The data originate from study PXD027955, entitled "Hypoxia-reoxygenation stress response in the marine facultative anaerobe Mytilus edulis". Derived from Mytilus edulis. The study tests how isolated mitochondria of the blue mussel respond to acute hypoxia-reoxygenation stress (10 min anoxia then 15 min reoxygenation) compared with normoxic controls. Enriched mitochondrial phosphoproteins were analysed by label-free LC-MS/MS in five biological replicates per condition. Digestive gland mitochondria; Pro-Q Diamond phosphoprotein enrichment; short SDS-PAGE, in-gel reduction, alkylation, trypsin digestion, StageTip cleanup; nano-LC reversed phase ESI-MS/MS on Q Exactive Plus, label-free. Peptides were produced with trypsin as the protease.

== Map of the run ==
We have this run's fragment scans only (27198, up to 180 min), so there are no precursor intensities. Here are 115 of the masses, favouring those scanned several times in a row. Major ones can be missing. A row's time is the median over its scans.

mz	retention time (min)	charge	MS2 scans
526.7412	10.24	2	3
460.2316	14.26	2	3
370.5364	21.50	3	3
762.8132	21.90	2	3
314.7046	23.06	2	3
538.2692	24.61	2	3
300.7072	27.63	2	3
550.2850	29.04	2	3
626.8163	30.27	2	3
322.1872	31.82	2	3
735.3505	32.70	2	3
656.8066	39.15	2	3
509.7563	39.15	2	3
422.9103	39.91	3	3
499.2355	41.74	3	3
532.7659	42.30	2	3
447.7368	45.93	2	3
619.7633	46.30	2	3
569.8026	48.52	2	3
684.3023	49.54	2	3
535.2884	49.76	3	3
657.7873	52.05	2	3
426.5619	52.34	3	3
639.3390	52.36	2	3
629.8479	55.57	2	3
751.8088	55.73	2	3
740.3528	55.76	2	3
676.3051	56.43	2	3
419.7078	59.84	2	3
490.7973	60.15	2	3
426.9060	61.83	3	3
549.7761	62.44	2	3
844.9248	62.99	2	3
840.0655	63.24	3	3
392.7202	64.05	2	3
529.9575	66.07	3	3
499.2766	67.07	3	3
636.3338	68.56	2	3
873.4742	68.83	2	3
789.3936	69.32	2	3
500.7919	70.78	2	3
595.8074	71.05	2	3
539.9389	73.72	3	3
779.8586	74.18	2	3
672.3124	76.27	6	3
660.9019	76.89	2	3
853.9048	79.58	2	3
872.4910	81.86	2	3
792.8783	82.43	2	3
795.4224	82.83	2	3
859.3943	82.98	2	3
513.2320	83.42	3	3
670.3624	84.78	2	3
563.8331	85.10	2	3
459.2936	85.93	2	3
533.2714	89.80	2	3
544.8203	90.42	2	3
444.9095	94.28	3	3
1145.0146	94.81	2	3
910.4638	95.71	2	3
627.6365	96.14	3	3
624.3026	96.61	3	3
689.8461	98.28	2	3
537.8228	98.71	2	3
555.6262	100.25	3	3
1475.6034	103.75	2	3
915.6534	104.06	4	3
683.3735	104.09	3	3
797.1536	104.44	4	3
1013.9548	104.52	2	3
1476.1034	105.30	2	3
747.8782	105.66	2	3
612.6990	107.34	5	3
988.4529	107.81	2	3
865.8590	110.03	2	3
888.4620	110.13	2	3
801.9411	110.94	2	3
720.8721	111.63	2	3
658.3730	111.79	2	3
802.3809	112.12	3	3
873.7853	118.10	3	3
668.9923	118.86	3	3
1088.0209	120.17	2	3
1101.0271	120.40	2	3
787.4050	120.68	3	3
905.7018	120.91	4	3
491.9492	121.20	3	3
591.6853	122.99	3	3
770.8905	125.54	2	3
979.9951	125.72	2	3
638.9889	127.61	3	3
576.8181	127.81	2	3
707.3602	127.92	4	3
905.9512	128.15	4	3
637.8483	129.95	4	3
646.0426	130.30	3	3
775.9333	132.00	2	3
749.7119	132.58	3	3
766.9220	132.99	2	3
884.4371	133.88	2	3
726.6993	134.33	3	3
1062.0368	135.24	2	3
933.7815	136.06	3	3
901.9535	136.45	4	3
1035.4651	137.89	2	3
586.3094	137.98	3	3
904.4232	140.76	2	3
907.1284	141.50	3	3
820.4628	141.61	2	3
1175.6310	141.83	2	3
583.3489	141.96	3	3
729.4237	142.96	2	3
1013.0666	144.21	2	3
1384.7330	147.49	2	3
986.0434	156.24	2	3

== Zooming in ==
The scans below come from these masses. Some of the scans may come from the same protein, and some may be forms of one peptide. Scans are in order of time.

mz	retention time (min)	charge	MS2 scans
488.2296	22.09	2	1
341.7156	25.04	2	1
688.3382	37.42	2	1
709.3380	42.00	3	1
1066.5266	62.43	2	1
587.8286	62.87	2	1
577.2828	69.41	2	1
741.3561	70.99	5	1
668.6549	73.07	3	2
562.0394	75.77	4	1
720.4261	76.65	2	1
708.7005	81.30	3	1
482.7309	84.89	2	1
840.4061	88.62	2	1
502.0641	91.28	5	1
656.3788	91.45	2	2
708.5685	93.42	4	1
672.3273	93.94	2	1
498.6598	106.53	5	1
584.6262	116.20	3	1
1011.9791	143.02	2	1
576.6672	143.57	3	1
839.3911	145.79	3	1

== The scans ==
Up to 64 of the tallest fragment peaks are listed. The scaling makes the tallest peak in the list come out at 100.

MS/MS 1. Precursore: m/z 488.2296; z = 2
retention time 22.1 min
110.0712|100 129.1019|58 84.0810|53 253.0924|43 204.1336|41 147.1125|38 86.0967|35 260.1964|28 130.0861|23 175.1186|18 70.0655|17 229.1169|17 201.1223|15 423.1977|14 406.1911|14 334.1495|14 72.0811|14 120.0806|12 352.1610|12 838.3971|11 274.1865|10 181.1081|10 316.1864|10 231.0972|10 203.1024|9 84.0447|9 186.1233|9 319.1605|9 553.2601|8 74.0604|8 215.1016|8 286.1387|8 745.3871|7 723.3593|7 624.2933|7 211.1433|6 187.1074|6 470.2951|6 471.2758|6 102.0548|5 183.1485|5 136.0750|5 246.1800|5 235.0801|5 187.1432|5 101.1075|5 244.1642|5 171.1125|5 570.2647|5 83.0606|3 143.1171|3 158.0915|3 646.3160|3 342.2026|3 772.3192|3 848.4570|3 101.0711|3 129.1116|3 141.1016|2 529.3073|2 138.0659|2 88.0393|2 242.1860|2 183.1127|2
Fragment annotation:
147.1125 → y(1)+ +K
204.1336 → y(2)+ +G
319.1605 → y(3)+ +D
406.1911 → y(4)+ +S
553.2601 → y(5)+ +F
624.2933 → y(6)+ +A
723.3593 → y(7)+ +V
838.3971 → y(8)+ +D
253.0924 → b(2)+ +HD
352.1610 → b(3)+ +V
423.1977 → b(4)+ +A
570.2647 → b(5)+ +F
772.3192 → b(7)+ +SD
129.1019 → y(1)-H2O+
130.0861 → y(1)-NH3+
186.1233 → y(2)-H2O+
187.1074 → y(2)-NH3+
235.0801 → b(2)-H2O+
334.1495 → b(3)-H2O+
143.1171 → internal-VA-CO
171.1125 → internal-VA
215.1016 → internal-DV
286.1387 → internal-DVA
72.0811 → V immonium
84.0810 → K-NH3 immonium
88.0393 → D immonium
101.1075 → K immonium
110.0712 → H immonium
120.0806 → F immonium
First choice: HDVAFSDGK, 0.99
Protein: Phospholipid-transporting ATPase (MEDL_46507, A0A8S3TTR2)

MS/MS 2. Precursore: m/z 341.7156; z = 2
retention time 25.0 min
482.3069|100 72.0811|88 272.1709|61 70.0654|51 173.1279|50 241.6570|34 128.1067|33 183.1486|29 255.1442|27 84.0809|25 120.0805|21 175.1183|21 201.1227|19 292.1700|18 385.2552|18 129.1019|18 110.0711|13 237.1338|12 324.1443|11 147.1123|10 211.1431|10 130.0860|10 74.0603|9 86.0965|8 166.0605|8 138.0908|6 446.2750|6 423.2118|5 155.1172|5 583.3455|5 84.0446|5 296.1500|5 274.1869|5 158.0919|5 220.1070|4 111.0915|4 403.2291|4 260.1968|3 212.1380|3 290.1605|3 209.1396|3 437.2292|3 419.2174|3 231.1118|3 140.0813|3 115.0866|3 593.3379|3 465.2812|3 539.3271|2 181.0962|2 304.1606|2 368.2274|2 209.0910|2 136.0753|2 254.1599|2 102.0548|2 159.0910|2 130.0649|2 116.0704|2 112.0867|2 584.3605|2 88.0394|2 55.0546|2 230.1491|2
Fragment annotation: no assignments
First choice: unknown

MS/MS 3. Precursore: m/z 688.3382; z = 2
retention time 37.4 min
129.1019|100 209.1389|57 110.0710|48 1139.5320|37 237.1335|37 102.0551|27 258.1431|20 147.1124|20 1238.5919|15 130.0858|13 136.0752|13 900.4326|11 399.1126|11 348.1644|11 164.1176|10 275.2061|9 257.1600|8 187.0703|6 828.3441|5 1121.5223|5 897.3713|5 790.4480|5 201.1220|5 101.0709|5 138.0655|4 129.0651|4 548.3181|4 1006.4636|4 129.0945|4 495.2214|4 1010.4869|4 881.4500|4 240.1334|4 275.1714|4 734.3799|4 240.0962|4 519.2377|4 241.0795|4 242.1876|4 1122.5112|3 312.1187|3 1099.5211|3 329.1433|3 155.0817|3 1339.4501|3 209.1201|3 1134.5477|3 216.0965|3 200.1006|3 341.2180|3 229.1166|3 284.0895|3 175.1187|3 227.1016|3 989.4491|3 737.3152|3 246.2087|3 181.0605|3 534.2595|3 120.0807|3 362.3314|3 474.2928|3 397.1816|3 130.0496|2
Fragment annotation:
147.1124 → y(1)+ +K
275.2061 → y(2)+ +K
548.3181 → y(4)+ +C[+57.0215]L
734.3799 → y(6)+ +GE
881.4500 → y(7)+ +F
1010.4869 → y(8)+ +E
1139.5320 → y(9)+ +E
1238.5919 → y(10)+ +V
237.1335 → b(2)+ +HV
495.2214 → b(4)+ +EE
828.3441 → b(7)+ +FGE
129.1019 → y(1)-H2O+
130.0858 → y(1)-NH3+
1121.5223 → y(9)-H2O+
1122.5112 → y(9)-NH3+
348.1644 → b(3)-H2O+
209.1389 → a(2)+
187.0703 → internal-GE
201.1220 → internal-VE-CO
229.1166 → internal-VE
102.0551 → E immonium
110.0710 → H immonium
120.0807 → F immonium
First choice: HVEEFGEC[+57.0215]LKK, 0.99
Protein: Phospholipid-transporting ATPase (MEDL_46507, A0A8S3TTR2)

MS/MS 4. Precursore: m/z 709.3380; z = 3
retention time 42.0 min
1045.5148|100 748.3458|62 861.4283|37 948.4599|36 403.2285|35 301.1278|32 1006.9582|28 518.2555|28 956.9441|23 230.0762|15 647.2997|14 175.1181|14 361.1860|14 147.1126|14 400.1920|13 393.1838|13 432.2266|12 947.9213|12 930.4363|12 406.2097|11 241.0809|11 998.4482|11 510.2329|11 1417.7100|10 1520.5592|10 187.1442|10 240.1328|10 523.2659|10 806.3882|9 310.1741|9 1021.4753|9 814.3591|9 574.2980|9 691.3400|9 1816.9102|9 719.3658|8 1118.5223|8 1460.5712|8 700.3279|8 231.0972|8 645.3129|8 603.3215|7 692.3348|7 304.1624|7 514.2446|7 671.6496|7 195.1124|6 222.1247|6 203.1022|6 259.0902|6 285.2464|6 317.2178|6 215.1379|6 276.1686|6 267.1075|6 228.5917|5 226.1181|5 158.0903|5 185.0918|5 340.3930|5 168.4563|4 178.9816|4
Fragment annotation:
175.1181 → y(1)+ +R
304.1624 → y(2)+ +E
403.2285 → y(3)+ +V
518.2555 → y(4)+ +D
647.2997 → y(5)+ +E
748.3458 → y(6)+ +T
861.4283 → y(7)+ +L
948.4599 → y(8)+ +S
1045.5148 → y(9)+ +P
523.2659 → y(9)++
1006.9582 → y(17)++
215.1379 → b(2)+ +IT
158.0903 → y(1)-NH3+
947.9213 → y(16)-NH3++
998.4482 → y(17)-NH3++
187.1442 → a(2)+
185.0918 → internal-PS
203.1022 → internal-TE-CO
231.0972 → internal-TE
267.1075 → internal-HE
510.2329 → internal-HEDK
First choice: ITENNHEDKPSLTEDVER, 0.99
Protein: Otopetrin-2 (MEDL_66828, A0A8S3VJZ8)

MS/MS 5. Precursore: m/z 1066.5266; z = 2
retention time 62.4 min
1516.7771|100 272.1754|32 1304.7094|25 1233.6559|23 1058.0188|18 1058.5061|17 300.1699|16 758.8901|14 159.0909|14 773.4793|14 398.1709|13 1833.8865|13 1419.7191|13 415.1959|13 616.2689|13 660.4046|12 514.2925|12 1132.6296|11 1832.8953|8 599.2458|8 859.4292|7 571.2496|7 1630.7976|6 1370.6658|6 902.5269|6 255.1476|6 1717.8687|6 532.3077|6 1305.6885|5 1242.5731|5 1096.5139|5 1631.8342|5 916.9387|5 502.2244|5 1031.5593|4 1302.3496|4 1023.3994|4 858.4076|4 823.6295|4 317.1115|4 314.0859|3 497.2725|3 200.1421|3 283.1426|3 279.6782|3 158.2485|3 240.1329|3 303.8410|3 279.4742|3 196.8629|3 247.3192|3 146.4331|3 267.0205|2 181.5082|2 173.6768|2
Fragment annotation:
532.3077 → y(4)+
660.4046 → y(5)+ +K
773.4793 → y(6)+ +L
902.5269 → y(7)+ +E
1031.5593 → y(8)+ +E
1132.6296 → y(9)+ +T
1233.6559 → y(10)+ +T
1304.7094 → y(11)+ +A
1419.7191 → y(12)+ +D
1516.7771 → y(13)+ +P
758.8901 → y(13)++
1630.7976 → y(14)+ +N
1717.8687 → y(15)+ +S
859.4292 → y(15)++
1832.8953 → y(16)+ +D
916.9387 → y(16)++
300.1699 → b(2)+ +WL
415.1959 → b(3)+ +D
502.2244 → b(4)+ +S
616.2689 → b(5)+ +N
514.2925 → y(4)-H2O+
599.2458 → b(5)-NH3+
272.1754 → a(2)+
1058.0188 → parent-NH3++
159.0909 → W immonium
1833.8865 → y(16)+ 13C
First choice: WLDSNPDATTEELKEQKK, 0.99
Protein: HSPA5 (MEDL_40066, A0A8S3T5E1)

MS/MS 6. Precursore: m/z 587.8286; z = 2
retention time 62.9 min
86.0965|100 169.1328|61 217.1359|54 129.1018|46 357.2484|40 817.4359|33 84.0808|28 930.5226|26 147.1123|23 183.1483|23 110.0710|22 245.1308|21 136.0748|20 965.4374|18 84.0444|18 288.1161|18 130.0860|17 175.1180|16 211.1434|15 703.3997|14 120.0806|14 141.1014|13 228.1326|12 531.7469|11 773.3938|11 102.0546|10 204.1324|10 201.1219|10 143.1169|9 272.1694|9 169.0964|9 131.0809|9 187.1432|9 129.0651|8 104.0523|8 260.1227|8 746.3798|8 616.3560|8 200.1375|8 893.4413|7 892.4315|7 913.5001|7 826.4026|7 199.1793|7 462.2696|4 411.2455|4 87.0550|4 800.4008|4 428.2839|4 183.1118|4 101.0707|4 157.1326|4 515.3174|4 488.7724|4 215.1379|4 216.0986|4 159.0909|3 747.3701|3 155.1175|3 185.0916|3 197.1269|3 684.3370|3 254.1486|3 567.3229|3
Fragment annotation:
147.1123 → y(1)+ +K
357.2484 → y(3)+ +PL
428.2839 → y(4)+ +A
515.3174 → y(5)+ +S
703.3997 → y(7)+ +ST
817.4359 → y(8)+ +N
930.5226 → y(9)+ +L
245.1308 → b(2)+ +LM
747.3701 → b(7)+
129.1018 → y(1)-H2O+
130.0860 → y(1)-NH3+
913.5001 → y(9)-NH3+
800.4008 → b(8)-H2O+
217.1359 → a(2)+
141.1014 → internal-AP-CO
169.0964 → internal-AP
183.1483 → internal-PL-CO
200.1375 → internal-LN-CO
211.1434 → internal-PL
228.1326 → internal-LN
260.1227 → internal-TSA
84.0808 → K-NH3 immonium
86.0965 → L/I immonium
87.0550 → N immonium
104.0523 → M immonium
First choice: LMLNSTSAPLK, 0.99
Protein: Phospholipid-transporting ATPase (MEDL_46507, A0A8S3TTR2)

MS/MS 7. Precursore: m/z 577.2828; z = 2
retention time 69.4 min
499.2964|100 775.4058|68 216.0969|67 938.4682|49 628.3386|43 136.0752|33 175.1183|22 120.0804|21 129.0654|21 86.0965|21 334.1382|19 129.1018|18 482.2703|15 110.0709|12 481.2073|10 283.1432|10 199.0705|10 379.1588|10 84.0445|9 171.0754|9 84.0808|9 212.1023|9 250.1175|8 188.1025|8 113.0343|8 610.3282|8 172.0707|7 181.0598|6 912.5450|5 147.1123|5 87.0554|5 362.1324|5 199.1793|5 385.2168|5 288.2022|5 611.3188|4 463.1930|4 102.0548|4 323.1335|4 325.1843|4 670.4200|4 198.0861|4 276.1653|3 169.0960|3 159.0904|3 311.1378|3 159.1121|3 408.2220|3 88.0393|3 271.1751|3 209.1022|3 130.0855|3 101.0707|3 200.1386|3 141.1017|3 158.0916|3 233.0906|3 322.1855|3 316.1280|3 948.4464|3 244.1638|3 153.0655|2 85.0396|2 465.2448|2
Fragment annotation:
175.1183 → y(1)+ +R
288.2022 → y(2)+ +I
499.2964 → y(4)+ +PN
628.3386 → y(5)+ +E
775.4058 → y(6)+ +F
938.4682 → y(7)+ +Y
216.0969 → b(2)+ +TN
379.1588 → b(3)+ +Y
158.0916 → y(1)-NH3+
271.1751 → y(2)-NH3+
385.2168 → y(3)-NH3+
482.2703 → y(4)-NH3+
610.3282 → y(5)-H2O+
198.0861 → b(2)-H2O+
199.0705 → b(2)-NH3+
362.1324 → b(3)-NH3+
188.1025 → a(2)+
212.1023 → internal-PN
283.1432 → internal-YF-CO
311.1378 → internal-YF
325.1843 → internal-PNI
84.0445 → E-H2O immonium
86.0965 → L/I immonium
87.0554 → N immonium
102.0548 → E immonium
120.0804 → F immonium
136.0752 → Y immonium
First choice: TNYFEPNIR, 0.99
Protein: Otopetrin-2 (MEDL_66828, A0A8S3VJZ8)

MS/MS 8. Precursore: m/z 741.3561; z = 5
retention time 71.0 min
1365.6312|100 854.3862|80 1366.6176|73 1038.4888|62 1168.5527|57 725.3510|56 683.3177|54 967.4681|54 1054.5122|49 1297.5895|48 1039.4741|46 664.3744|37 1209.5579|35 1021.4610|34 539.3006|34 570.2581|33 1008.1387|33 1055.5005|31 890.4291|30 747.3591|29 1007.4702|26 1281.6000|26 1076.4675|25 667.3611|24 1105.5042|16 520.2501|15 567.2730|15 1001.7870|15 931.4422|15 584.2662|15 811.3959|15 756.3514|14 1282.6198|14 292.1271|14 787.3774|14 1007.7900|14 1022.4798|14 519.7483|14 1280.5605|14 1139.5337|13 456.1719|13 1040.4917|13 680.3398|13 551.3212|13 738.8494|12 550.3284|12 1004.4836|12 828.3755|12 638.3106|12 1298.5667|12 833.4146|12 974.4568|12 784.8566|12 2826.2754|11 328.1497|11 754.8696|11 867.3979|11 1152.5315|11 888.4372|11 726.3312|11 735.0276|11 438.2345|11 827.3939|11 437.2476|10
Fragment annotation:
539.3006 → y(4)+
667.3611 → y(5)+ +Q
827.3939 → y(6)+ +C[+57.0215]
1038.4888 → y(8)+ +PN
519.7483 → y(8)++
1139.5337 → y(9)+ +T
1365.6312 → y(11)+ +PE
683.3177 → y(11)++
747.3591 → y(12)++ +K
811.3959 → y(13)++ +Q
1282.6198 → y(20)++
1040.4917 → b(17)++
888.4372 → b(22)+++
1021.4610 → y(8)-NH3+
738.8494 → y(12)-NH3++
1209.5579 → y(19)-H2O++
437.2476 → b(4)-H2O+
438.2345 → b(4)-NH3+
550.3284 → b(5)-H2O+
551.3212 → b(5)-NH3+
664.3744 → b(6)-H2O+
292.1271 → internal-YQ
328.1497 → internal-PET
456.1719 → internal-PDQD
584.2662 → internal-PDQDK
520.2501 → y(8)++ 13C
First choice: QVINLNPDQDKLNYC[+57.0215]TYQKPETPNC[+57.0215]QNHIR at M+2, 0.75; or QVINLNPDQDKLN[+0.9840]YC[+57.0215]TYQKPETPNC[+57.0215]QNHIR at M+1, 0.05
Either deamidation, or the instrument picked a heavier isotope.
Protein: Sema domain-containing protein (MEDL_48311, A0A8S3TZ98)

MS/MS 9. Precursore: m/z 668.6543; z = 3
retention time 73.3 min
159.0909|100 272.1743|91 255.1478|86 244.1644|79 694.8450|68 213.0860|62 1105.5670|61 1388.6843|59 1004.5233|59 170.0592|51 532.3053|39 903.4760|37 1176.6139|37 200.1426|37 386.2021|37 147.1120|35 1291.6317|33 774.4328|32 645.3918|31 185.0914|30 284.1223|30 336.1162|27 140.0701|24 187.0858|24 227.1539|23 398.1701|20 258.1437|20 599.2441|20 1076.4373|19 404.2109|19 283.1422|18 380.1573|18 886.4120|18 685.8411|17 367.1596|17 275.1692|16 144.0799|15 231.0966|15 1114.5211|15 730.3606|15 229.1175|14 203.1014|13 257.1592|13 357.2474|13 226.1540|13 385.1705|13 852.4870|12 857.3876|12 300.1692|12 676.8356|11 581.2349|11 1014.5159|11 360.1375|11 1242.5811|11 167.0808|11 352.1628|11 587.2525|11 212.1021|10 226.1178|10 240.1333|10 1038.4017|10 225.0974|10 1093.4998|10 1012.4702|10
Against scan 5, the neutral mass is about 128.10 Da lighter. Recurring here: that scan's b(2)+. Moved by the same mass: that scan's y(4)+ to 404.2109 (y(3)+ here), y(5)+ to 532.3053 (y(4)+ here), y(6)+ to 645.3918 (y(5)+ here), y(7)+ to 774.4328 (y(6)+ here), y(8)+ to 903.4760 (y(7)+ here).
Fragment annotation:
147.1120 → y(1)+ +K
275.1692 → y(2)+ +Q
404.2109 → y(3)+ +E
532.3053 → y(4)+ +K
645.3918 → y(5)+ +L
774.4328 → y(6)+ +E
903.4760 → y(7)+ +E
1004.5233 → y(8)+ +T
1105.5670 → y(9)+ +T
1176.6139 → y(10)+ +A
1291.6317 → y(11)+ +D
1388.6843 → y(12)+ +P
694.8450 → y(12)++
300.1692 → b(2)+ +WL
257.1592 → y(2)-H2O+
258.1437 → y(2)-NH3+
386.2021 → y(3)-H2O+
685.8411 → y(12)-H2O++
599.2441 → b(5)-NH3+
272.1743 → a(2)+
185.0914 → internal-PD-CO
203.1014 → internal-TT
212.1021 → internal-NP
213.0860 → internal-PD
229.1175 → internal-LD
231.0966 → internal-TE
284.1223 → internal-PDA
360.1375 → internal-TEE
385.1705 → internal-PDAT
159.0909 → W immonium
First choice: WLDSNPDATTEELKEQK, 0.99
Protein: HSPA5 (MEDL_40066, A0A8S3T5E1)

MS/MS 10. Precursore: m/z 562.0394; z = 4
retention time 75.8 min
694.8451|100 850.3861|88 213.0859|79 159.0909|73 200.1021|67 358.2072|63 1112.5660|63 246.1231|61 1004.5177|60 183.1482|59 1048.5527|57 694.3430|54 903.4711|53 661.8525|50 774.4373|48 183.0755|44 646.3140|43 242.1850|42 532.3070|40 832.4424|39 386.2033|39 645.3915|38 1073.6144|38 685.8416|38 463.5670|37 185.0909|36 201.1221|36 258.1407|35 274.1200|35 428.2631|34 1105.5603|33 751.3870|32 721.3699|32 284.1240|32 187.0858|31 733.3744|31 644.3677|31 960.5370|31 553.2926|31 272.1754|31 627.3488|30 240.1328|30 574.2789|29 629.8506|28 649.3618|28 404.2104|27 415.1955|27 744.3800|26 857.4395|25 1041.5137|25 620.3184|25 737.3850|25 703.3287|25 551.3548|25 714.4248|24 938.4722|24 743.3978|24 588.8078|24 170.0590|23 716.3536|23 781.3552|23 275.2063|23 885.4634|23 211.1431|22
Compared with scan 9, the neutral mass is about 241.19 Da heavier. Shared peaks include that scan's y(3)+, y(4)+, y(5)+, y(6)+, y(7)+, y(8)+, y(9)+ and y(12)++.
Fragment annotation:
404.2104 → y(3)+ +EQK
532.3070 → y(4)+ +K
645.3915 → y(5)+ +L
774.4373 → y(6)+ +E
903.4711 → y(7)+ +E
1004.5177 → y(8)+ +T
1105.5603 → y(9)+ +T
553.2926 → y(9)++
588.8078 → y(10)++ +A
646.3140 → y(11)++ +D
694.8451 → y(12)++ +P
463.5670 → y(12)+++
242.1850 → b(2)+ +IK
428.2631 → b(3)+ +W
743.3978 → b(6)+ +LDS
857.4395 → b(7)+ +N
258.1407 → y(2)-NH3+
386.2033 → y(3)-H2O+
885.4634 → y(7)-H2O+
685.8416 → y(12)-H2O++
1041.5137 → b(18)-NH3++
284.1240 → internal-PDA
415.1955 → internal-WLD
159.0909 → W immonium
First choice: IKWLDSNPDATTEELKEQK, 0.99
Protein: HSPA5 (MEDL_40066, A0A8S3T5E1)

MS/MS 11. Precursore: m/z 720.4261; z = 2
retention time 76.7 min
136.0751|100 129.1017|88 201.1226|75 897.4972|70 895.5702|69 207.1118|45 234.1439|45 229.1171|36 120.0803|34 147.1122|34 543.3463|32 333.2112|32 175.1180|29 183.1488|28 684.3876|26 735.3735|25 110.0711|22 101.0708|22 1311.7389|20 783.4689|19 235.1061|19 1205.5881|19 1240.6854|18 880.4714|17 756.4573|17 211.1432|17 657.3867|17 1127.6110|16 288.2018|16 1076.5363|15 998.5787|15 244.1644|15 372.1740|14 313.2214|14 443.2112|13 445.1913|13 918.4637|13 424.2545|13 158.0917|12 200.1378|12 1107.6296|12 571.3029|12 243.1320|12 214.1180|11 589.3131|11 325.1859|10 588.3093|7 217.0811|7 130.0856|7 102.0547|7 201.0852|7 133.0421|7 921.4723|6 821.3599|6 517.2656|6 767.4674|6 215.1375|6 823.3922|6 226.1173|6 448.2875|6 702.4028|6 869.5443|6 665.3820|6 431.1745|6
Fragment annotation:
147.1122 → y(1)+ +K
234.1439 → y(2)+ +S
333.2112 → y(3)+ +V
543.3463 → y(5)+ +PI
657.3867 → y(6)+ +N
756.4573 → y(7)+ +V
869.5443 → y(8)+ +I
998.5787 → y(9)+ +E
1127.6110 → y(10)+ +E
1311.7389 → y(12)+ +AL
200.1378 → b(2)+ +KA
313.2214 → b(3)+ +L
571.3029 → b(5)+ +EE
684.3876 → b(6)+ +I
897.4972 → b(8)+ +VN
1107.6296 → b(10)+ +PI
129.1017 → y(1)-H2O+
130.0856 → y(1)-NH3+
424.2545 → b(4)-H2O+
880.4714 → b(8)-NH3+
325.1859 → internal-NPI
372.1740 → internal-LEE
443.2112 → internal-ALEE
102.0547 → E immonium
First choice: KALEEIVNPIVSK, 0.99
Protein: HSPA5 (MEDL_40066, A0A8S3T5E1)
Further peaks fit a co-eluting peptide: YAEGTSELEEAIK (2+), giving b(2)+ 235.1061, y(5)+ 589.3131, y(6)+ 702.4028, y(10)+ 1076.5363, y(11)+ 1205.5881

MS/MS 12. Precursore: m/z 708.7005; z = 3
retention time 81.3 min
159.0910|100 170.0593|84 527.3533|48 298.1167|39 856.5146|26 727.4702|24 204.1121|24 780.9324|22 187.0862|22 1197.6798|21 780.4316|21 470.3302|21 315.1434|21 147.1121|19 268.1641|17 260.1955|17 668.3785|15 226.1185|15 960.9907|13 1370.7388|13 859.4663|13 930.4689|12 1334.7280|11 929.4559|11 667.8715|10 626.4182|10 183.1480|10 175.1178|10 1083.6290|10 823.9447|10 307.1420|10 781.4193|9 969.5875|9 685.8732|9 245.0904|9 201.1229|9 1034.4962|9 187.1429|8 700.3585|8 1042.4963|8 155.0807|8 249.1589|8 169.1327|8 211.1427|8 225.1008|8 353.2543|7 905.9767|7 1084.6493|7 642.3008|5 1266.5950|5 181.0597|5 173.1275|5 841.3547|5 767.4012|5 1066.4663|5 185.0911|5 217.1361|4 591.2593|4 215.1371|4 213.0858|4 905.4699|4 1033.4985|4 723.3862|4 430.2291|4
Fragment annotation:
147.1121 → y(1)+ +K
260.1955 → y(2)+ +I
187.1429 → y(3)++ +L
470.3302 → y(4)+ +P
527.3533 → y(5)+ +G
626.4182 → y(6)+ +V
727.4702 → y(7)+ +T
856.5146 → y(8)+ +E
969.5875 → y(9)+ +I
1083.6290 → y(10)+ +N
1197.6798 → y(11)+ +N
1334.7280 → y(12)+ +H
667.8715 → y(12)++
780.4316 → y(14)++ +PQ
823.9447 → y(15)++ +S
905.4699 → y(16)++ +Y
315.1434 → b(2)+ +WQ
723.3862 → y(13)-NH3++
960.9907 → y(17)-NH3++
298.1167 → b(2)-NH3+
155.0807 → internal-GP
173.1275 → internal-TV-CO
183.1480 → internal-PL-CO
185.0911 → internal-SP
201.1229 → internal-TV
211.1427 → internal-PL
226.1185 → internal-PQ
268.1641 → internal-GPL
591.2593 → internal-PQHNN
159.0910 → W immonium
668.3785 → y(12)++ 13C
780.9324 → y(14)++ 13C
905.9767 → y(16)++ 13C
First choice: WQYSPQHNNIETVGPLIK, 0.99
Protein: FixB (MEDL_53655, A0A8S3U590)

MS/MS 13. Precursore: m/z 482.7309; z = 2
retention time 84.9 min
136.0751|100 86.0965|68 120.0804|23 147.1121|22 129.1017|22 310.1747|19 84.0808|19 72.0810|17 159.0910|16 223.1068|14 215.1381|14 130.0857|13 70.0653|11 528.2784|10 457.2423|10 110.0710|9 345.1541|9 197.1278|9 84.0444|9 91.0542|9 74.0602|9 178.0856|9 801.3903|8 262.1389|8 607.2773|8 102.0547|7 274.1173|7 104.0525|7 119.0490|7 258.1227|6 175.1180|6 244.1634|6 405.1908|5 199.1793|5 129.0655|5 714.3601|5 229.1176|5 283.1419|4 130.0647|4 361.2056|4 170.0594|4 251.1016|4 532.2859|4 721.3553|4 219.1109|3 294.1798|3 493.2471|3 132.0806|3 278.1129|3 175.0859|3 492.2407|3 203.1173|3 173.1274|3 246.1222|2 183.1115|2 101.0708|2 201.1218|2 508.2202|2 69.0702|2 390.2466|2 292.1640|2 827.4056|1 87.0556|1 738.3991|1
Fragment annotation:
147.1121 → y(1)+ +K
310.1747 → y(2)+ +Y
457.2423 → y(3)+ +F
528.2784 → y(4)+ +A
714.3601 → y(5)+ +W
801.3903 → y(6)+ +S
251.1016 → b(2)+ +YS
508.2202 → b(4)+ +WA
129.1017 → y(1)-H2O+
130.0857 → y(1)-NH3+
292.1640 → y(2)-H2O+
223.1068 → a(2)+
219.1109 → internal-AF
246.1222 → internal-SW-CO
258.1227 → internal-WA
274.1173 → internal-SW
345.1541 → internal-SWA
405.1908 → internal-WAF
84.0808 → K-NH3 immonium
120.0804 → F immonium
136.0751 → Y immonium
159.0910 → W immonium
First choice: YSWAFYK, 0.99
Protein: TSPAN18 (MEDL_21628, A0A8S3RHJ7)

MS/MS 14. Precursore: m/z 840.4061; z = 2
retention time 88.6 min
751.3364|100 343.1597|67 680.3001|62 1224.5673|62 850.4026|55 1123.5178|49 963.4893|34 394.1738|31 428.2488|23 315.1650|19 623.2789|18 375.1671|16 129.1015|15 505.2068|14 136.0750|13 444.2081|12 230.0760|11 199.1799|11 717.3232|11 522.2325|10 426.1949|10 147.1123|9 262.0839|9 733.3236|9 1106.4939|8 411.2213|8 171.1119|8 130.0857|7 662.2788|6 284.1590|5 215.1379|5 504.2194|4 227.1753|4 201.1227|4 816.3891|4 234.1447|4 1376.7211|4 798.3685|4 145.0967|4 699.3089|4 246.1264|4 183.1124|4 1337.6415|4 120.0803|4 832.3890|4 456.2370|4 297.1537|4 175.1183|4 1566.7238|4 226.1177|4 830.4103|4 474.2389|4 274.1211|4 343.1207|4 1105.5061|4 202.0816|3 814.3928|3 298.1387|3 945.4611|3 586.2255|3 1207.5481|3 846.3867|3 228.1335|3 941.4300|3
Fragment annotation:
147.1123 → y(1)+ +K
234.1447 → y(2)+ +S
394.1738 → y(3)+ +C[+57.0215]
522.2325 → y(4)+ +Q
623.2789 → y(5)+ +T
680.3001 → y(6)+ +G
751.3364 → y(7)+ +A
850.4026 → y(8)+ +V
963.4893 → y(9)+ +L
1123.5178 → y(10)+ +C[+57.0215]
1224.5673 → y(11)+ +T
1337.6415 → y(12)+ +I
1566.7238 → y(15)+ +GGD
171.1119 → b(2)+ +IG
228.1335 → b(3)+ +G
343.1597 → b(4)+ +D
717.3232 → b(7)+ +ITC[+57.0215]
830.4103 → b(8)+ +L
129.1015 → y(1)-H2O+
130.0857 → y(1)-NH3+
504.2194 → y(4)-H2O+
505.2068 → y(4)-NH3+
733.3236 → y(7)-H2O+
832.3890 → y(8)-H2O+
1105.5061 → y(10)-H2O+
1106.4939 → y(10)-NH3+
1207.5481 → y(11)-NH3+
699.3089 → b(7)-H2O+
315.1650 → a(4)+
215.1379 → internal-IT
230.0760 → internal-GGD
246.1264 → internal-C[+57.0215]L-CO
262.0839 → internal-TC[+57.0215]
274.1211 → internal-C[+57.0215]L
375.1671 → internal-ITC[+57.0215]
474.2389 → internal-TC[+57.0215]LV
First choice: IGGDITC[+57.0215]LVAGTQC[+57.0215]SK, 0.99
Protein: FixB (MEDL_53655, A0A8S3U590)

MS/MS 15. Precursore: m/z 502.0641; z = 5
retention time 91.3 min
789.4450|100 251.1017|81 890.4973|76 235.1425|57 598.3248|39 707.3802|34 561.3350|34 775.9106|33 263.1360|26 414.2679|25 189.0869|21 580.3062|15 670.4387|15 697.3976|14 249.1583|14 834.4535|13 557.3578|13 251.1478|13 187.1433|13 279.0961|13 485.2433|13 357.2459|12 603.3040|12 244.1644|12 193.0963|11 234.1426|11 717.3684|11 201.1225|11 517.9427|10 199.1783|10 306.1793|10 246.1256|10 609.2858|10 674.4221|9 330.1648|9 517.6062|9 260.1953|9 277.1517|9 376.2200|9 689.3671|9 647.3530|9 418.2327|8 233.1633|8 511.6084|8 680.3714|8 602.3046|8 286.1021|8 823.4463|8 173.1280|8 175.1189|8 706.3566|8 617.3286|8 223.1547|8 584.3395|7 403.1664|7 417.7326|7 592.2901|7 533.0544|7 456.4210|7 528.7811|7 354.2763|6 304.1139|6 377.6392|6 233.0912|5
Fragment annotation:
234.1426 → y(2)+ +SK
485.2433 → y(4)+ +HN
598.3248 → y(5)+ +L
697.3976 → y(6)+ +V
834.4535 → y(7)+ +H
417.7326 → y(7)++
707.3802 → y(12)++
775.9106 → y(13)++ +H
517.6062 → y(13)+++
647.3530 → y(16)+++ +YLI
680.3714 → y(17)+++ +V
189.0869 → b(2)+ +ST
304.1139 → b(3)+ +D
823.4463 → y(14)-H2O++
286.1021 → b(3)-H2O+
330.1648 → internal-SIE
376.2200 → internal-VYL
418.2327 → y(7)++ 13C
517.9427 → y(13)+++ 13C
First choice: STDYVYLIHSIELHHVLHNSK at M+1, 0.99
Protein: FixB (MEDL_53655, A0A8S3U590)

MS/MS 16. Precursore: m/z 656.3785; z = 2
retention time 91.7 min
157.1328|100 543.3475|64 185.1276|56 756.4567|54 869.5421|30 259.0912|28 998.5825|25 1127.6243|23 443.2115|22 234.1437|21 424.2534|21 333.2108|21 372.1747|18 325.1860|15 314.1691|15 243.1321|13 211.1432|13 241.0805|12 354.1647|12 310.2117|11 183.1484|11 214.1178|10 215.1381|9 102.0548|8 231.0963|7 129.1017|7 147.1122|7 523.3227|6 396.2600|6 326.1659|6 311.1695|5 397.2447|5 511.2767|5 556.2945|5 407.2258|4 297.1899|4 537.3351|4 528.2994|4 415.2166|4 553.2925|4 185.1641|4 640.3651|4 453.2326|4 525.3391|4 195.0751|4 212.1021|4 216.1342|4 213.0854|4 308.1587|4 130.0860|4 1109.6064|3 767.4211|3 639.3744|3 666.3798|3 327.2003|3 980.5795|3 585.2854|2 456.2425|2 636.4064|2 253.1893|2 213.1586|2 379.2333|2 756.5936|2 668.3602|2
Compared with scan 11, the neutral mass is about 128.10 Da lighter. Shared peaks include that scan's y(1)+, y(2)+, y(3)+, y(5)+, y(7)+, y(8)+, y(9)+ and y(10)+. Shifted by that mass: scan 11's b(3)+ to 185.1276 (b(2)+ here), b(5)+ to 443.2115 (b(4)+ here), b(6)+ to 556.2945 (b(5)+ here).
Fragment annotation:
147.1122 → y(1)+ +K
234.1437 → y(2)+ +S
333.2108 → y(3)+ +V
543.3475 → y(5)+ +PI
756.4567 → y(7)+ +VN
869.5421 → y(8)+ +I
998.5825 → y(9)+ +E
1127.6243 → y(10)+ +E
185.1276 → b(2)+ +AL
314.1691 → b(3)+ +E
443.2115 → b(4)+ +E
556.2945 → b(5)+ +I
129.1017 → y(1)-H2O+
130.0860 → y(1)-NH3+
216.1342 → y(2)-H2O+
525.3391 → y(5)-H2O+
639.3744 → y(6)-H2O+
640.3651 → y(6)-NH3+
980.5795 → y(9)-H2O+
1109.6064 → y(10)-H2O+
157.1328 → a(2)+
415.2166 → a(4)+
528.2994 → a(5)+
183.1484 → internal-PI-CO
185.1641 → internal-IV-CO
211.1432 → internal-PI
212.1021 → internal-NP
213.1586 → internal-IV
214.1178 → internal-VN
215.1381 → internal-LE-CO
231.0963 → internal-EE-CO
241.0805 → internal-EE-H2O
243.1321 → internal-LE
259.0912 → internal-EE
310.2117 → internal-PIV
311.1695 → internal-VNP
325.1860 → internal-NPI
327.2003 → internal-IVN
354.1647 → internal-LEE-H2O
372.1747 → internal-LEE
397.2447 → internal-PIVS
424.2534 → internal-IVNP
456.2425 → internal-EIVN
102.0548 → E immonium
First choice: ALEEIVNPIVSK, 0.99
Protein: HSPA5 (MEDL_40066, A0A8S3T5E1)

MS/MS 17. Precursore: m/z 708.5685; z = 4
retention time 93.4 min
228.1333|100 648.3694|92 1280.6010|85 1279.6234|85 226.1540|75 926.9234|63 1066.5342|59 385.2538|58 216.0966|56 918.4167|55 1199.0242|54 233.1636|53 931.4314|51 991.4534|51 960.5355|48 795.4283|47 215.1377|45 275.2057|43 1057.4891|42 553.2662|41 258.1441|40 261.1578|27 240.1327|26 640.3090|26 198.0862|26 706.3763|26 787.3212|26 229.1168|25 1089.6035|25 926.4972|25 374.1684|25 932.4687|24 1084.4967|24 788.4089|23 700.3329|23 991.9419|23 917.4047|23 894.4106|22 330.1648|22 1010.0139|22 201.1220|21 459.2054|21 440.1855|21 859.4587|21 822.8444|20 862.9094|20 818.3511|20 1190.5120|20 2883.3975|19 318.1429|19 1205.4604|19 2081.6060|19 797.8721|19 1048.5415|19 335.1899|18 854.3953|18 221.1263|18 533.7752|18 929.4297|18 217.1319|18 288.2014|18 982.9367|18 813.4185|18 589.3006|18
Fragment annotation: no assignments
First choice: unidentified

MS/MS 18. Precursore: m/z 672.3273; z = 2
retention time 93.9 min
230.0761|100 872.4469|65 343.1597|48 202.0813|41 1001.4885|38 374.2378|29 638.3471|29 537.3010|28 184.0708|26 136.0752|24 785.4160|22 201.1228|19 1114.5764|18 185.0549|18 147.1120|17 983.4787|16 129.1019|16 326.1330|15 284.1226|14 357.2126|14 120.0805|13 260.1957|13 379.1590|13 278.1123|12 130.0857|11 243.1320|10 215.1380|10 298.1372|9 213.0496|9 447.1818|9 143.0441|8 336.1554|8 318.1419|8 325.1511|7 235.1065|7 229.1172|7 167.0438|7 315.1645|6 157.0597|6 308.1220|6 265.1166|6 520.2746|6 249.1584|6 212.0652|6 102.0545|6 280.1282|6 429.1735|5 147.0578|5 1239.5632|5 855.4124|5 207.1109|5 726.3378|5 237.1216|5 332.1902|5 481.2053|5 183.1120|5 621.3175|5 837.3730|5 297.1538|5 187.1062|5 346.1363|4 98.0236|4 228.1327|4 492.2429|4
Fragment annotation:
147.1120 → y(1)+ +K
260.1957 → y(2)+ +L
374.2378 → y(3)+ +N
537.3010 → y(4)+ +Y
638.3471 → y(5)+ +T
785.4160 → y(6)+ +F
872.4469 → y(7)+ +S
1001.4885 → y(8)+ +E
1114.5764 → y(9)+ +L
230.0761 → b(2)+ +ND
343.1597 → b(3)+ +L
129.1019 → y(1)-H2O+
130.0857 → y(1)-NH3+
357.2126 → y(3)-NH3+
520.2746 → y(4)-NH3+
621.3175 → y(5)-NH3+
983.4787 → y(8)-H2O+
492.2429 → y(8)-H2O++
212.0652 → b(2)-H2O+
213.0496 → b(2)-NH3+
325.1511 → b(3)-H2O+
326.1330 → b(3)-NH3+
202.0813 → a(2)+
315.1645 → a(3)+
201.1228 → internal-DL-CO
207.1109 → internal-SF-CO
215.1380 → internal-LE-CO
228.1327 → internal-NL
229.1172 → internal-DL
235.1065 → internal-SF
237.1216 → internal-TY-CO
243.1320 → internal-LE
265.1166 → internal-TY
278.1123 → internal-YN
318.1419 → internal-SFT-H2O
336.1554 → internal-SFT
379.1590 → internal-TYN
102.0545 → E immonium
120.0805 → F immonium
136.0752 → Y immonium
First choice: NDLESFTYNLK, 0.99
Protein: HSPA5 (MEDL_40066, A0A8S3T5E1)

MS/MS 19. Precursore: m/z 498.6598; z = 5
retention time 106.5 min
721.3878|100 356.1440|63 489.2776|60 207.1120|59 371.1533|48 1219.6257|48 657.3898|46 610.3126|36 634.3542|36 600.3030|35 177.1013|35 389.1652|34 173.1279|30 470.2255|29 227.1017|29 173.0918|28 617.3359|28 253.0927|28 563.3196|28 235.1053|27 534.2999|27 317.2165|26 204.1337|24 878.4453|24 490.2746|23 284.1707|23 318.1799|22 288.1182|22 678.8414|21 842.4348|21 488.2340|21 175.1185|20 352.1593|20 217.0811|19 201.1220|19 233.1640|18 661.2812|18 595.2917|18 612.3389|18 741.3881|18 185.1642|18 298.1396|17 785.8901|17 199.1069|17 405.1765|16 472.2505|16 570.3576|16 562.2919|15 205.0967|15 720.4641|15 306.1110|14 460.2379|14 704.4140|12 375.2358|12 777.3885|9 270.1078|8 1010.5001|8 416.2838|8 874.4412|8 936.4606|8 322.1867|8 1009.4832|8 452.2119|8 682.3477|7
Fragment annotation:
284.1707 → y(2)+ +HK
612.3389 → y(5)+ +TVQ
741.3881 → y(6)+ +E
878.4453 → y(7)+ +H
1009.4832 → y(8)+ +M
1219.6257 → y(10)+ +PL
610.3126 → y(10)++
678.8414 → y(11)++ +H
785.8901 → y(13)++ +VD
842.4348 → y(14)++ +I
173.0918 → b(2)+ +TA
288.1182 → b(3)+ +D
389.1652 → b(4)+ +T
488.2340 → b(5)+ +V
874.4412 → b(16)++
270.1078 → b(3)-H2O+
371.1533 → b(4)-H2O+
470.2255 → b(5)-H2O+
460.2379 → a(5)+
318.1799 → internal-LGF
352.1593 → internal-VDH
First choice: TADTVLGFIVDHPLMHETVQHK at M+1, 0.99
Protein: Sema domain-containing protein (MEDL_48311, A0A8S3TZ98)

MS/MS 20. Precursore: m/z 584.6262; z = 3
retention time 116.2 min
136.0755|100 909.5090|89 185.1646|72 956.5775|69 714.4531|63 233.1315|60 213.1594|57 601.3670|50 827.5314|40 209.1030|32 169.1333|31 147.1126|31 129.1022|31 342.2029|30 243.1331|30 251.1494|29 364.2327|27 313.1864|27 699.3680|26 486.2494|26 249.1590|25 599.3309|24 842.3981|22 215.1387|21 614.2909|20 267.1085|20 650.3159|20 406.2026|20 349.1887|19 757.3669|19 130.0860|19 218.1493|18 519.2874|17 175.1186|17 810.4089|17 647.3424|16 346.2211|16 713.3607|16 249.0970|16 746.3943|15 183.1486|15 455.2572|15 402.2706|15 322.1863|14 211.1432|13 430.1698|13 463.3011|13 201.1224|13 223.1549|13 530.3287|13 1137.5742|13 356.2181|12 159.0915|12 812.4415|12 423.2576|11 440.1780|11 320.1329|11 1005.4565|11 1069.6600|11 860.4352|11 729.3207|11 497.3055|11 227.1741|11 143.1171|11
Fragment annotation: no assignments
First choice: no reliable match
Seems to contain ions of: VLEILAQIAAK (2+), giving y(1)+ 147.1126, b(2)+ 213.1594, y(2)+ 218.1493, b(3)+ 342.2029, y(4)+ 402.2706, y(5)+ 530.3287, y(6)+ 601.3670, y(7)+ 714.4531, y(8)+ 827.5314, y(9)+ 956.5775, y(10)+ 1069.6600

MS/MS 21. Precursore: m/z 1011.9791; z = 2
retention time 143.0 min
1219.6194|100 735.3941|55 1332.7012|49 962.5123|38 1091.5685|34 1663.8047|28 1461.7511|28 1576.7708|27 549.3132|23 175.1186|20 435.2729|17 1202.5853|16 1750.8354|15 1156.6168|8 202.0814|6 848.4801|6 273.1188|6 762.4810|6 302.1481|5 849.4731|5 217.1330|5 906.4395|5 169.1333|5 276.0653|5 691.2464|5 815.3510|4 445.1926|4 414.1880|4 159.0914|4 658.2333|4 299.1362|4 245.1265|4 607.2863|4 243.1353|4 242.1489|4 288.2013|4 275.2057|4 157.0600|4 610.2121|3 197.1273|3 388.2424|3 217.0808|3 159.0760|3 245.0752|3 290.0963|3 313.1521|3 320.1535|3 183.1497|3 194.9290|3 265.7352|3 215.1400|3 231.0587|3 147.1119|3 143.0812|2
Fragment annotation:
175.1186 → y(1)+ +R
288.2013 → y(2)+ +L
435.2729 → y(3)+ +F
549.3132 → y(4)+ +N
735.3941 → y(5)+ +W
848.4801 → y(6)+ +I
962.5123 → y(7)+ +N
1091.5685 → y(8)+ +E
1219.6194 → y(9)+ +Q
1332.7012 → y(10)+ +I
1461.7511 → y(11)+ +E
1576.7708 → y(12)+ +D
1663.8047 → y(13)+ +S
1750.8354 → y(14)+ +S
159.0760 → b(2)+ +SA
273.1188 → b(3)+ +N
691.2464 → b(7)+
1202.5853 → y(9)-NH3+
245.1265 → a(3)+
202.0814 → internal-NS
215.1400 → internal-EI-CO
217.0808 → internal-DE-CO
242.1489 → internal-IQ
243.1353 → internal-EI
245.0752 → internal-DE
290.0963 → internal-SSD
445.1926 → internal-SDEI
159.0914 → W immonium
First choice: SANSSDEIQENIWNFLR, 0.99
Protein: SEC31 (MEDL_46366, A0A8S3TJB1)

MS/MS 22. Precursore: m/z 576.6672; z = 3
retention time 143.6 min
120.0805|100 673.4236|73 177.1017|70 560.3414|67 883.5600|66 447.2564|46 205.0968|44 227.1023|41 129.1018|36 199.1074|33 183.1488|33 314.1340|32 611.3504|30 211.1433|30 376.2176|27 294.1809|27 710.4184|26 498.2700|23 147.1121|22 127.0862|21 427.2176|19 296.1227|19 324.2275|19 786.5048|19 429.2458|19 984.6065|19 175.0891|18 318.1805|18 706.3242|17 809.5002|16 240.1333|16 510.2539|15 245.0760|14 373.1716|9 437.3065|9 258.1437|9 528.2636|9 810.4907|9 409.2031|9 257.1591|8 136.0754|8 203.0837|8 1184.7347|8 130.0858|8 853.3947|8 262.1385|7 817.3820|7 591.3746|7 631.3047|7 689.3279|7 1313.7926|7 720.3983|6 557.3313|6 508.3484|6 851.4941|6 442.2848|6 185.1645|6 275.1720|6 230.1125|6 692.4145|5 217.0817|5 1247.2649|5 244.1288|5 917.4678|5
Fragment annotation:
147.1121 → y(1)+ +K
275.1720 → y(2)+ +Q
376.2176 → y(3)+ +T
447.2564 → y(4)+ +A
560.3414 → y(5)+ +L
673.4236 → y(6)+ +L
786.5048 → y(7)+ +L
883.5600 → y(8)+ +P
442.2848 → y(8)++
984.6065 → y(9)+ +T
1184.7347 → y(11)+ +SL
205.0968 → b(2)+ +GF
318.1805 → b(3)+ +L
631.3047 → b(6)+ +PES
129.1018 → y(1)-H2O+
130.0858 → y(1)-NH3+
257.1591 → y(2)-H2O+
258.1437 → y(2)-NH3+
429.2458 → y(4)-H2O+
177.1017 → a(2)+
183.1488 → internal-LP-CO
199.1074 → internal-TP
211.1433 → internal-LP
217.0817 → internal-ES
227.1023 → internal-PE
230.1125 → internal-TQ
296.1227 → internal-PES-H2O
314.1340 → internal-PES
324.2275 → internal-PLL
427.2176 → internal-LPES
508.3484 → internal-PLLLA
528.2636 → internal-PESLT
120.0805 → F immonium
First choice: GFLPESLTPLLLATQK, 0.99
Protein: FixB (MEDL_53655, A0A8S3U590)

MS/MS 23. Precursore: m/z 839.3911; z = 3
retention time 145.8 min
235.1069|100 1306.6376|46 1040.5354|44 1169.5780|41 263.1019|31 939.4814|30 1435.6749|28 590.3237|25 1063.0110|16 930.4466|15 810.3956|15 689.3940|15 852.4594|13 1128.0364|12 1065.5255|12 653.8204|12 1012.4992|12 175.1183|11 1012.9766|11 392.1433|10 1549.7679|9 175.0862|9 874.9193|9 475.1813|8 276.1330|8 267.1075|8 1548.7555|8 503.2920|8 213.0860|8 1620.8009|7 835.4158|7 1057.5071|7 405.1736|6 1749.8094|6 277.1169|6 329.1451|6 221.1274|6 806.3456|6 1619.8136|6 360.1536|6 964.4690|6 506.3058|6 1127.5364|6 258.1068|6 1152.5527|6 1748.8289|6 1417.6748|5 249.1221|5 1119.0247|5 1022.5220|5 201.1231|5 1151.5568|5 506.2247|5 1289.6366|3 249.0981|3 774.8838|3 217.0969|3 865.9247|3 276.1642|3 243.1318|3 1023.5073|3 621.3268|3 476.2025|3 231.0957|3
Fragment annotation:
175.1183 → y(1)+ +R
276.1642 → y(2)+ +T
503.2920 → y(4)+ +NL
590.3237 → y(5)+ +S
689.3940 → y(6)+ +V
852.4594 → y(7)+ +Y
939.4814 → y(8)+ +S
1040.5354 → y(9)+ +T
1169.5780 → y(10)+ +E
1306.6376 → y(11)+ +H
653.8204 → y(11)++
1435.6749 → y(12)+ +E
1548.7555 → y(13)+ +L
774.8838 → y(13)++
1619.8136 → y(14)+ +A
810.3956 → y(14)++
1748.8289 → y(15)+ +E
874.9193 → y(15)++
1012.4992 → y(17)++ +FQ
1063.0110 → y(18)++ +T
1127.5364 → y(19)++ +E
263.1019 → b(2)+ +DF
392.1433 → b(3)+ +E
835.4158 → y(7)-NH3+
1022.5220 → y(9)-H2O+
1023.5073 → y(9)-NH3+
1151.5568 → y(10)-H2O+
1152.5527 → y(10)-NH3+
1417.6748 → y(12)-H2O+
865.9247 → y(15)-H2O++
930.4466 → y(16)-NH3++
1119.0247 → y(19)-NH3++
475.1813 → b(4)-H2O+
235.1069 → a(2)+
213.0860 → internal-ET-H2O
221.1274 → internal-TF-CO
231.0957 → internal-ET
243.1318 → internal-LE
249.0981 → internal-EH-H2O
249.1221 → internal-TF
258.1068 → internal-QE
267.1075 → internal-EH
276.1330 → internal-FQ
277.1169 → internal-FE
329.1451 → internal-QEA
405.1736 → internal-FQE
506.2247 → internal-ETFQ
1128.0364 → y(19)++ 13C
1549.7679 → y(13)+ 13C
First choice: DFETFQEALEHETSYVSNLTR, 0.99
Protein: GPN-loop GTPase (MEDL_31207, A0A8S3SHG1)

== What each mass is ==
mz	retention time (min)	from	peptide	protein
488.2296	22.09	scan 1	HDVAFSDGK	Phospholipid-transporting ATPase (A0A8S3TTR2)
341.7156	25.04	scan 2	unknown	-
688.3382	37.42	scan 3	HVEEFGEC[+57.0215]LKK	Phospholipid-transporting ATPase (A0A8S3TTR2)
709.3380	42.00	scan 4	ITENNHEDKPSLTEDVER	Otopetrin-2 (A0A8S3VJZ8)
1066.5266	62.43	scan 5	WLDSNPDATTEELKEQKK	HSPA5 (A0A8S3T5E1)
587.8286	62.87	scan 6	LMLNSTSAPLK	Phospholipid-transporting ATPase (A0A8S3TTR2)
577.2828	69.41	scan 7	TNYFEPNIR	Otopetrin-2 (A0A8S3VJZ8)
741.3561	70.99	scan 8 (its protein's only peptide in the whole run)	QVINLNPDQDKLNYC[+57.0215]TYQKPETPNC[+57.0215]QNHIR at M+2 (uncertain)	Sema domain-containing protein (A0A8S3TZ98) (rests on one peptide)
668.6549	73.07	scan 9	WLDSNPDATTEELKEQK	HSPA5 (A0A8S3T5E1)
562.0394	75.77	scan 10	IKWLDSNPDATTEELKEQK	HSPA5 (A0A8S3T5E1)
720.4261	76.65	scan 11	KALEEIVNPIVSK	HSPA5 (A0A8S3T5E1)
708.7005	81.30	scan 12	WQYSPQHNNIETVGPLIK	FixB (A0A8S3U590)
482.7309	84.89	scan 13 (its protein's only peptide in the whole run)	YSWAFYK	TSPAN18 (A0A8S3RHJ7) (rests on one peptide)
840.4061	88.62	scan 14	IGGDITC[+57.0215]LVAGTQC[+57.0215]SK	FixB (A0A8S3U590)
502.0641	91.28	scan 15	STDYVYLIHSIELHHVLHNSK at M+1	FixB (A0A8S3U590)
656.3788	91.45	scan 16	ALEEIVNPIVSK	HSPA5 (A0A8S3T5E1)
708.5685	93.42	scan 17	unknown	-
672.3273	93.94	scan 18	NDLESFTYNLK	HSPA5 (A0A8S3T5E1)
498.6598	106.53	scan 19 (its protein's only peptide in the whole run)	TADTVLGFIVDHPLMHETVQHK at M+1	Sema domain-containing protein (A0A8S3TZ98) (rests on one peptide)
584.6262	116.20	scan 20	unknown	-
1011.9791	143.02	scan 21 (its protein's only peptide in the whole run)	SANSSDEIQENIWNFLR	SEC31 (A0A8S3TJB1) (rests on one peptide)
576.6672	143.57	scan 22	GFLPESLTPLLLATQK	FixB (A0A8S3U590)
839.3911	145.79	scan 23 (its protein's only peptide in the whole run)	DFETFQEALEHETSYVSNLTR	GPN-loop GTPase (A0A8S3SHG1) (rests on one peptide)

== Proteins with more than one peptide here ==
- Scans 1, 3 and 6: 3 peptides of Phospholipid-transporting ATPase (MEDL_46507, A0A8S3TTR2). These scans cover residues 279-289, 690-700 and 929-937 of its 1143 residues.
- Scans 4 and 7: 2 peptides of Otopetrin-2 (MEDL_66828, A0A8S3VJZ8). These scans cover residues 118-126 and 150-167 of its 603 residues.
- Scans 5, 9, 10, 11, 16 and 18: 6 peptides of HSPA5 (MEDL_40066, A0A8S3T5E1). These scans cover residues 580-590 and 619-650 of its 679 residues.
- Scans 8 and 19: 2 peptides of Sema domain-containing protein (MEDL_48311, A0A8S3TZ98). These scans cover residues 96-125 and 387-408 of its 740 residues.
- Scans 12, 14, 15 and 22: 4 peptides of FixB (MEDL_53655, A0A8S3U590). These scans cover residues 49-64, 88-103 and 282-320 of its 417 residues.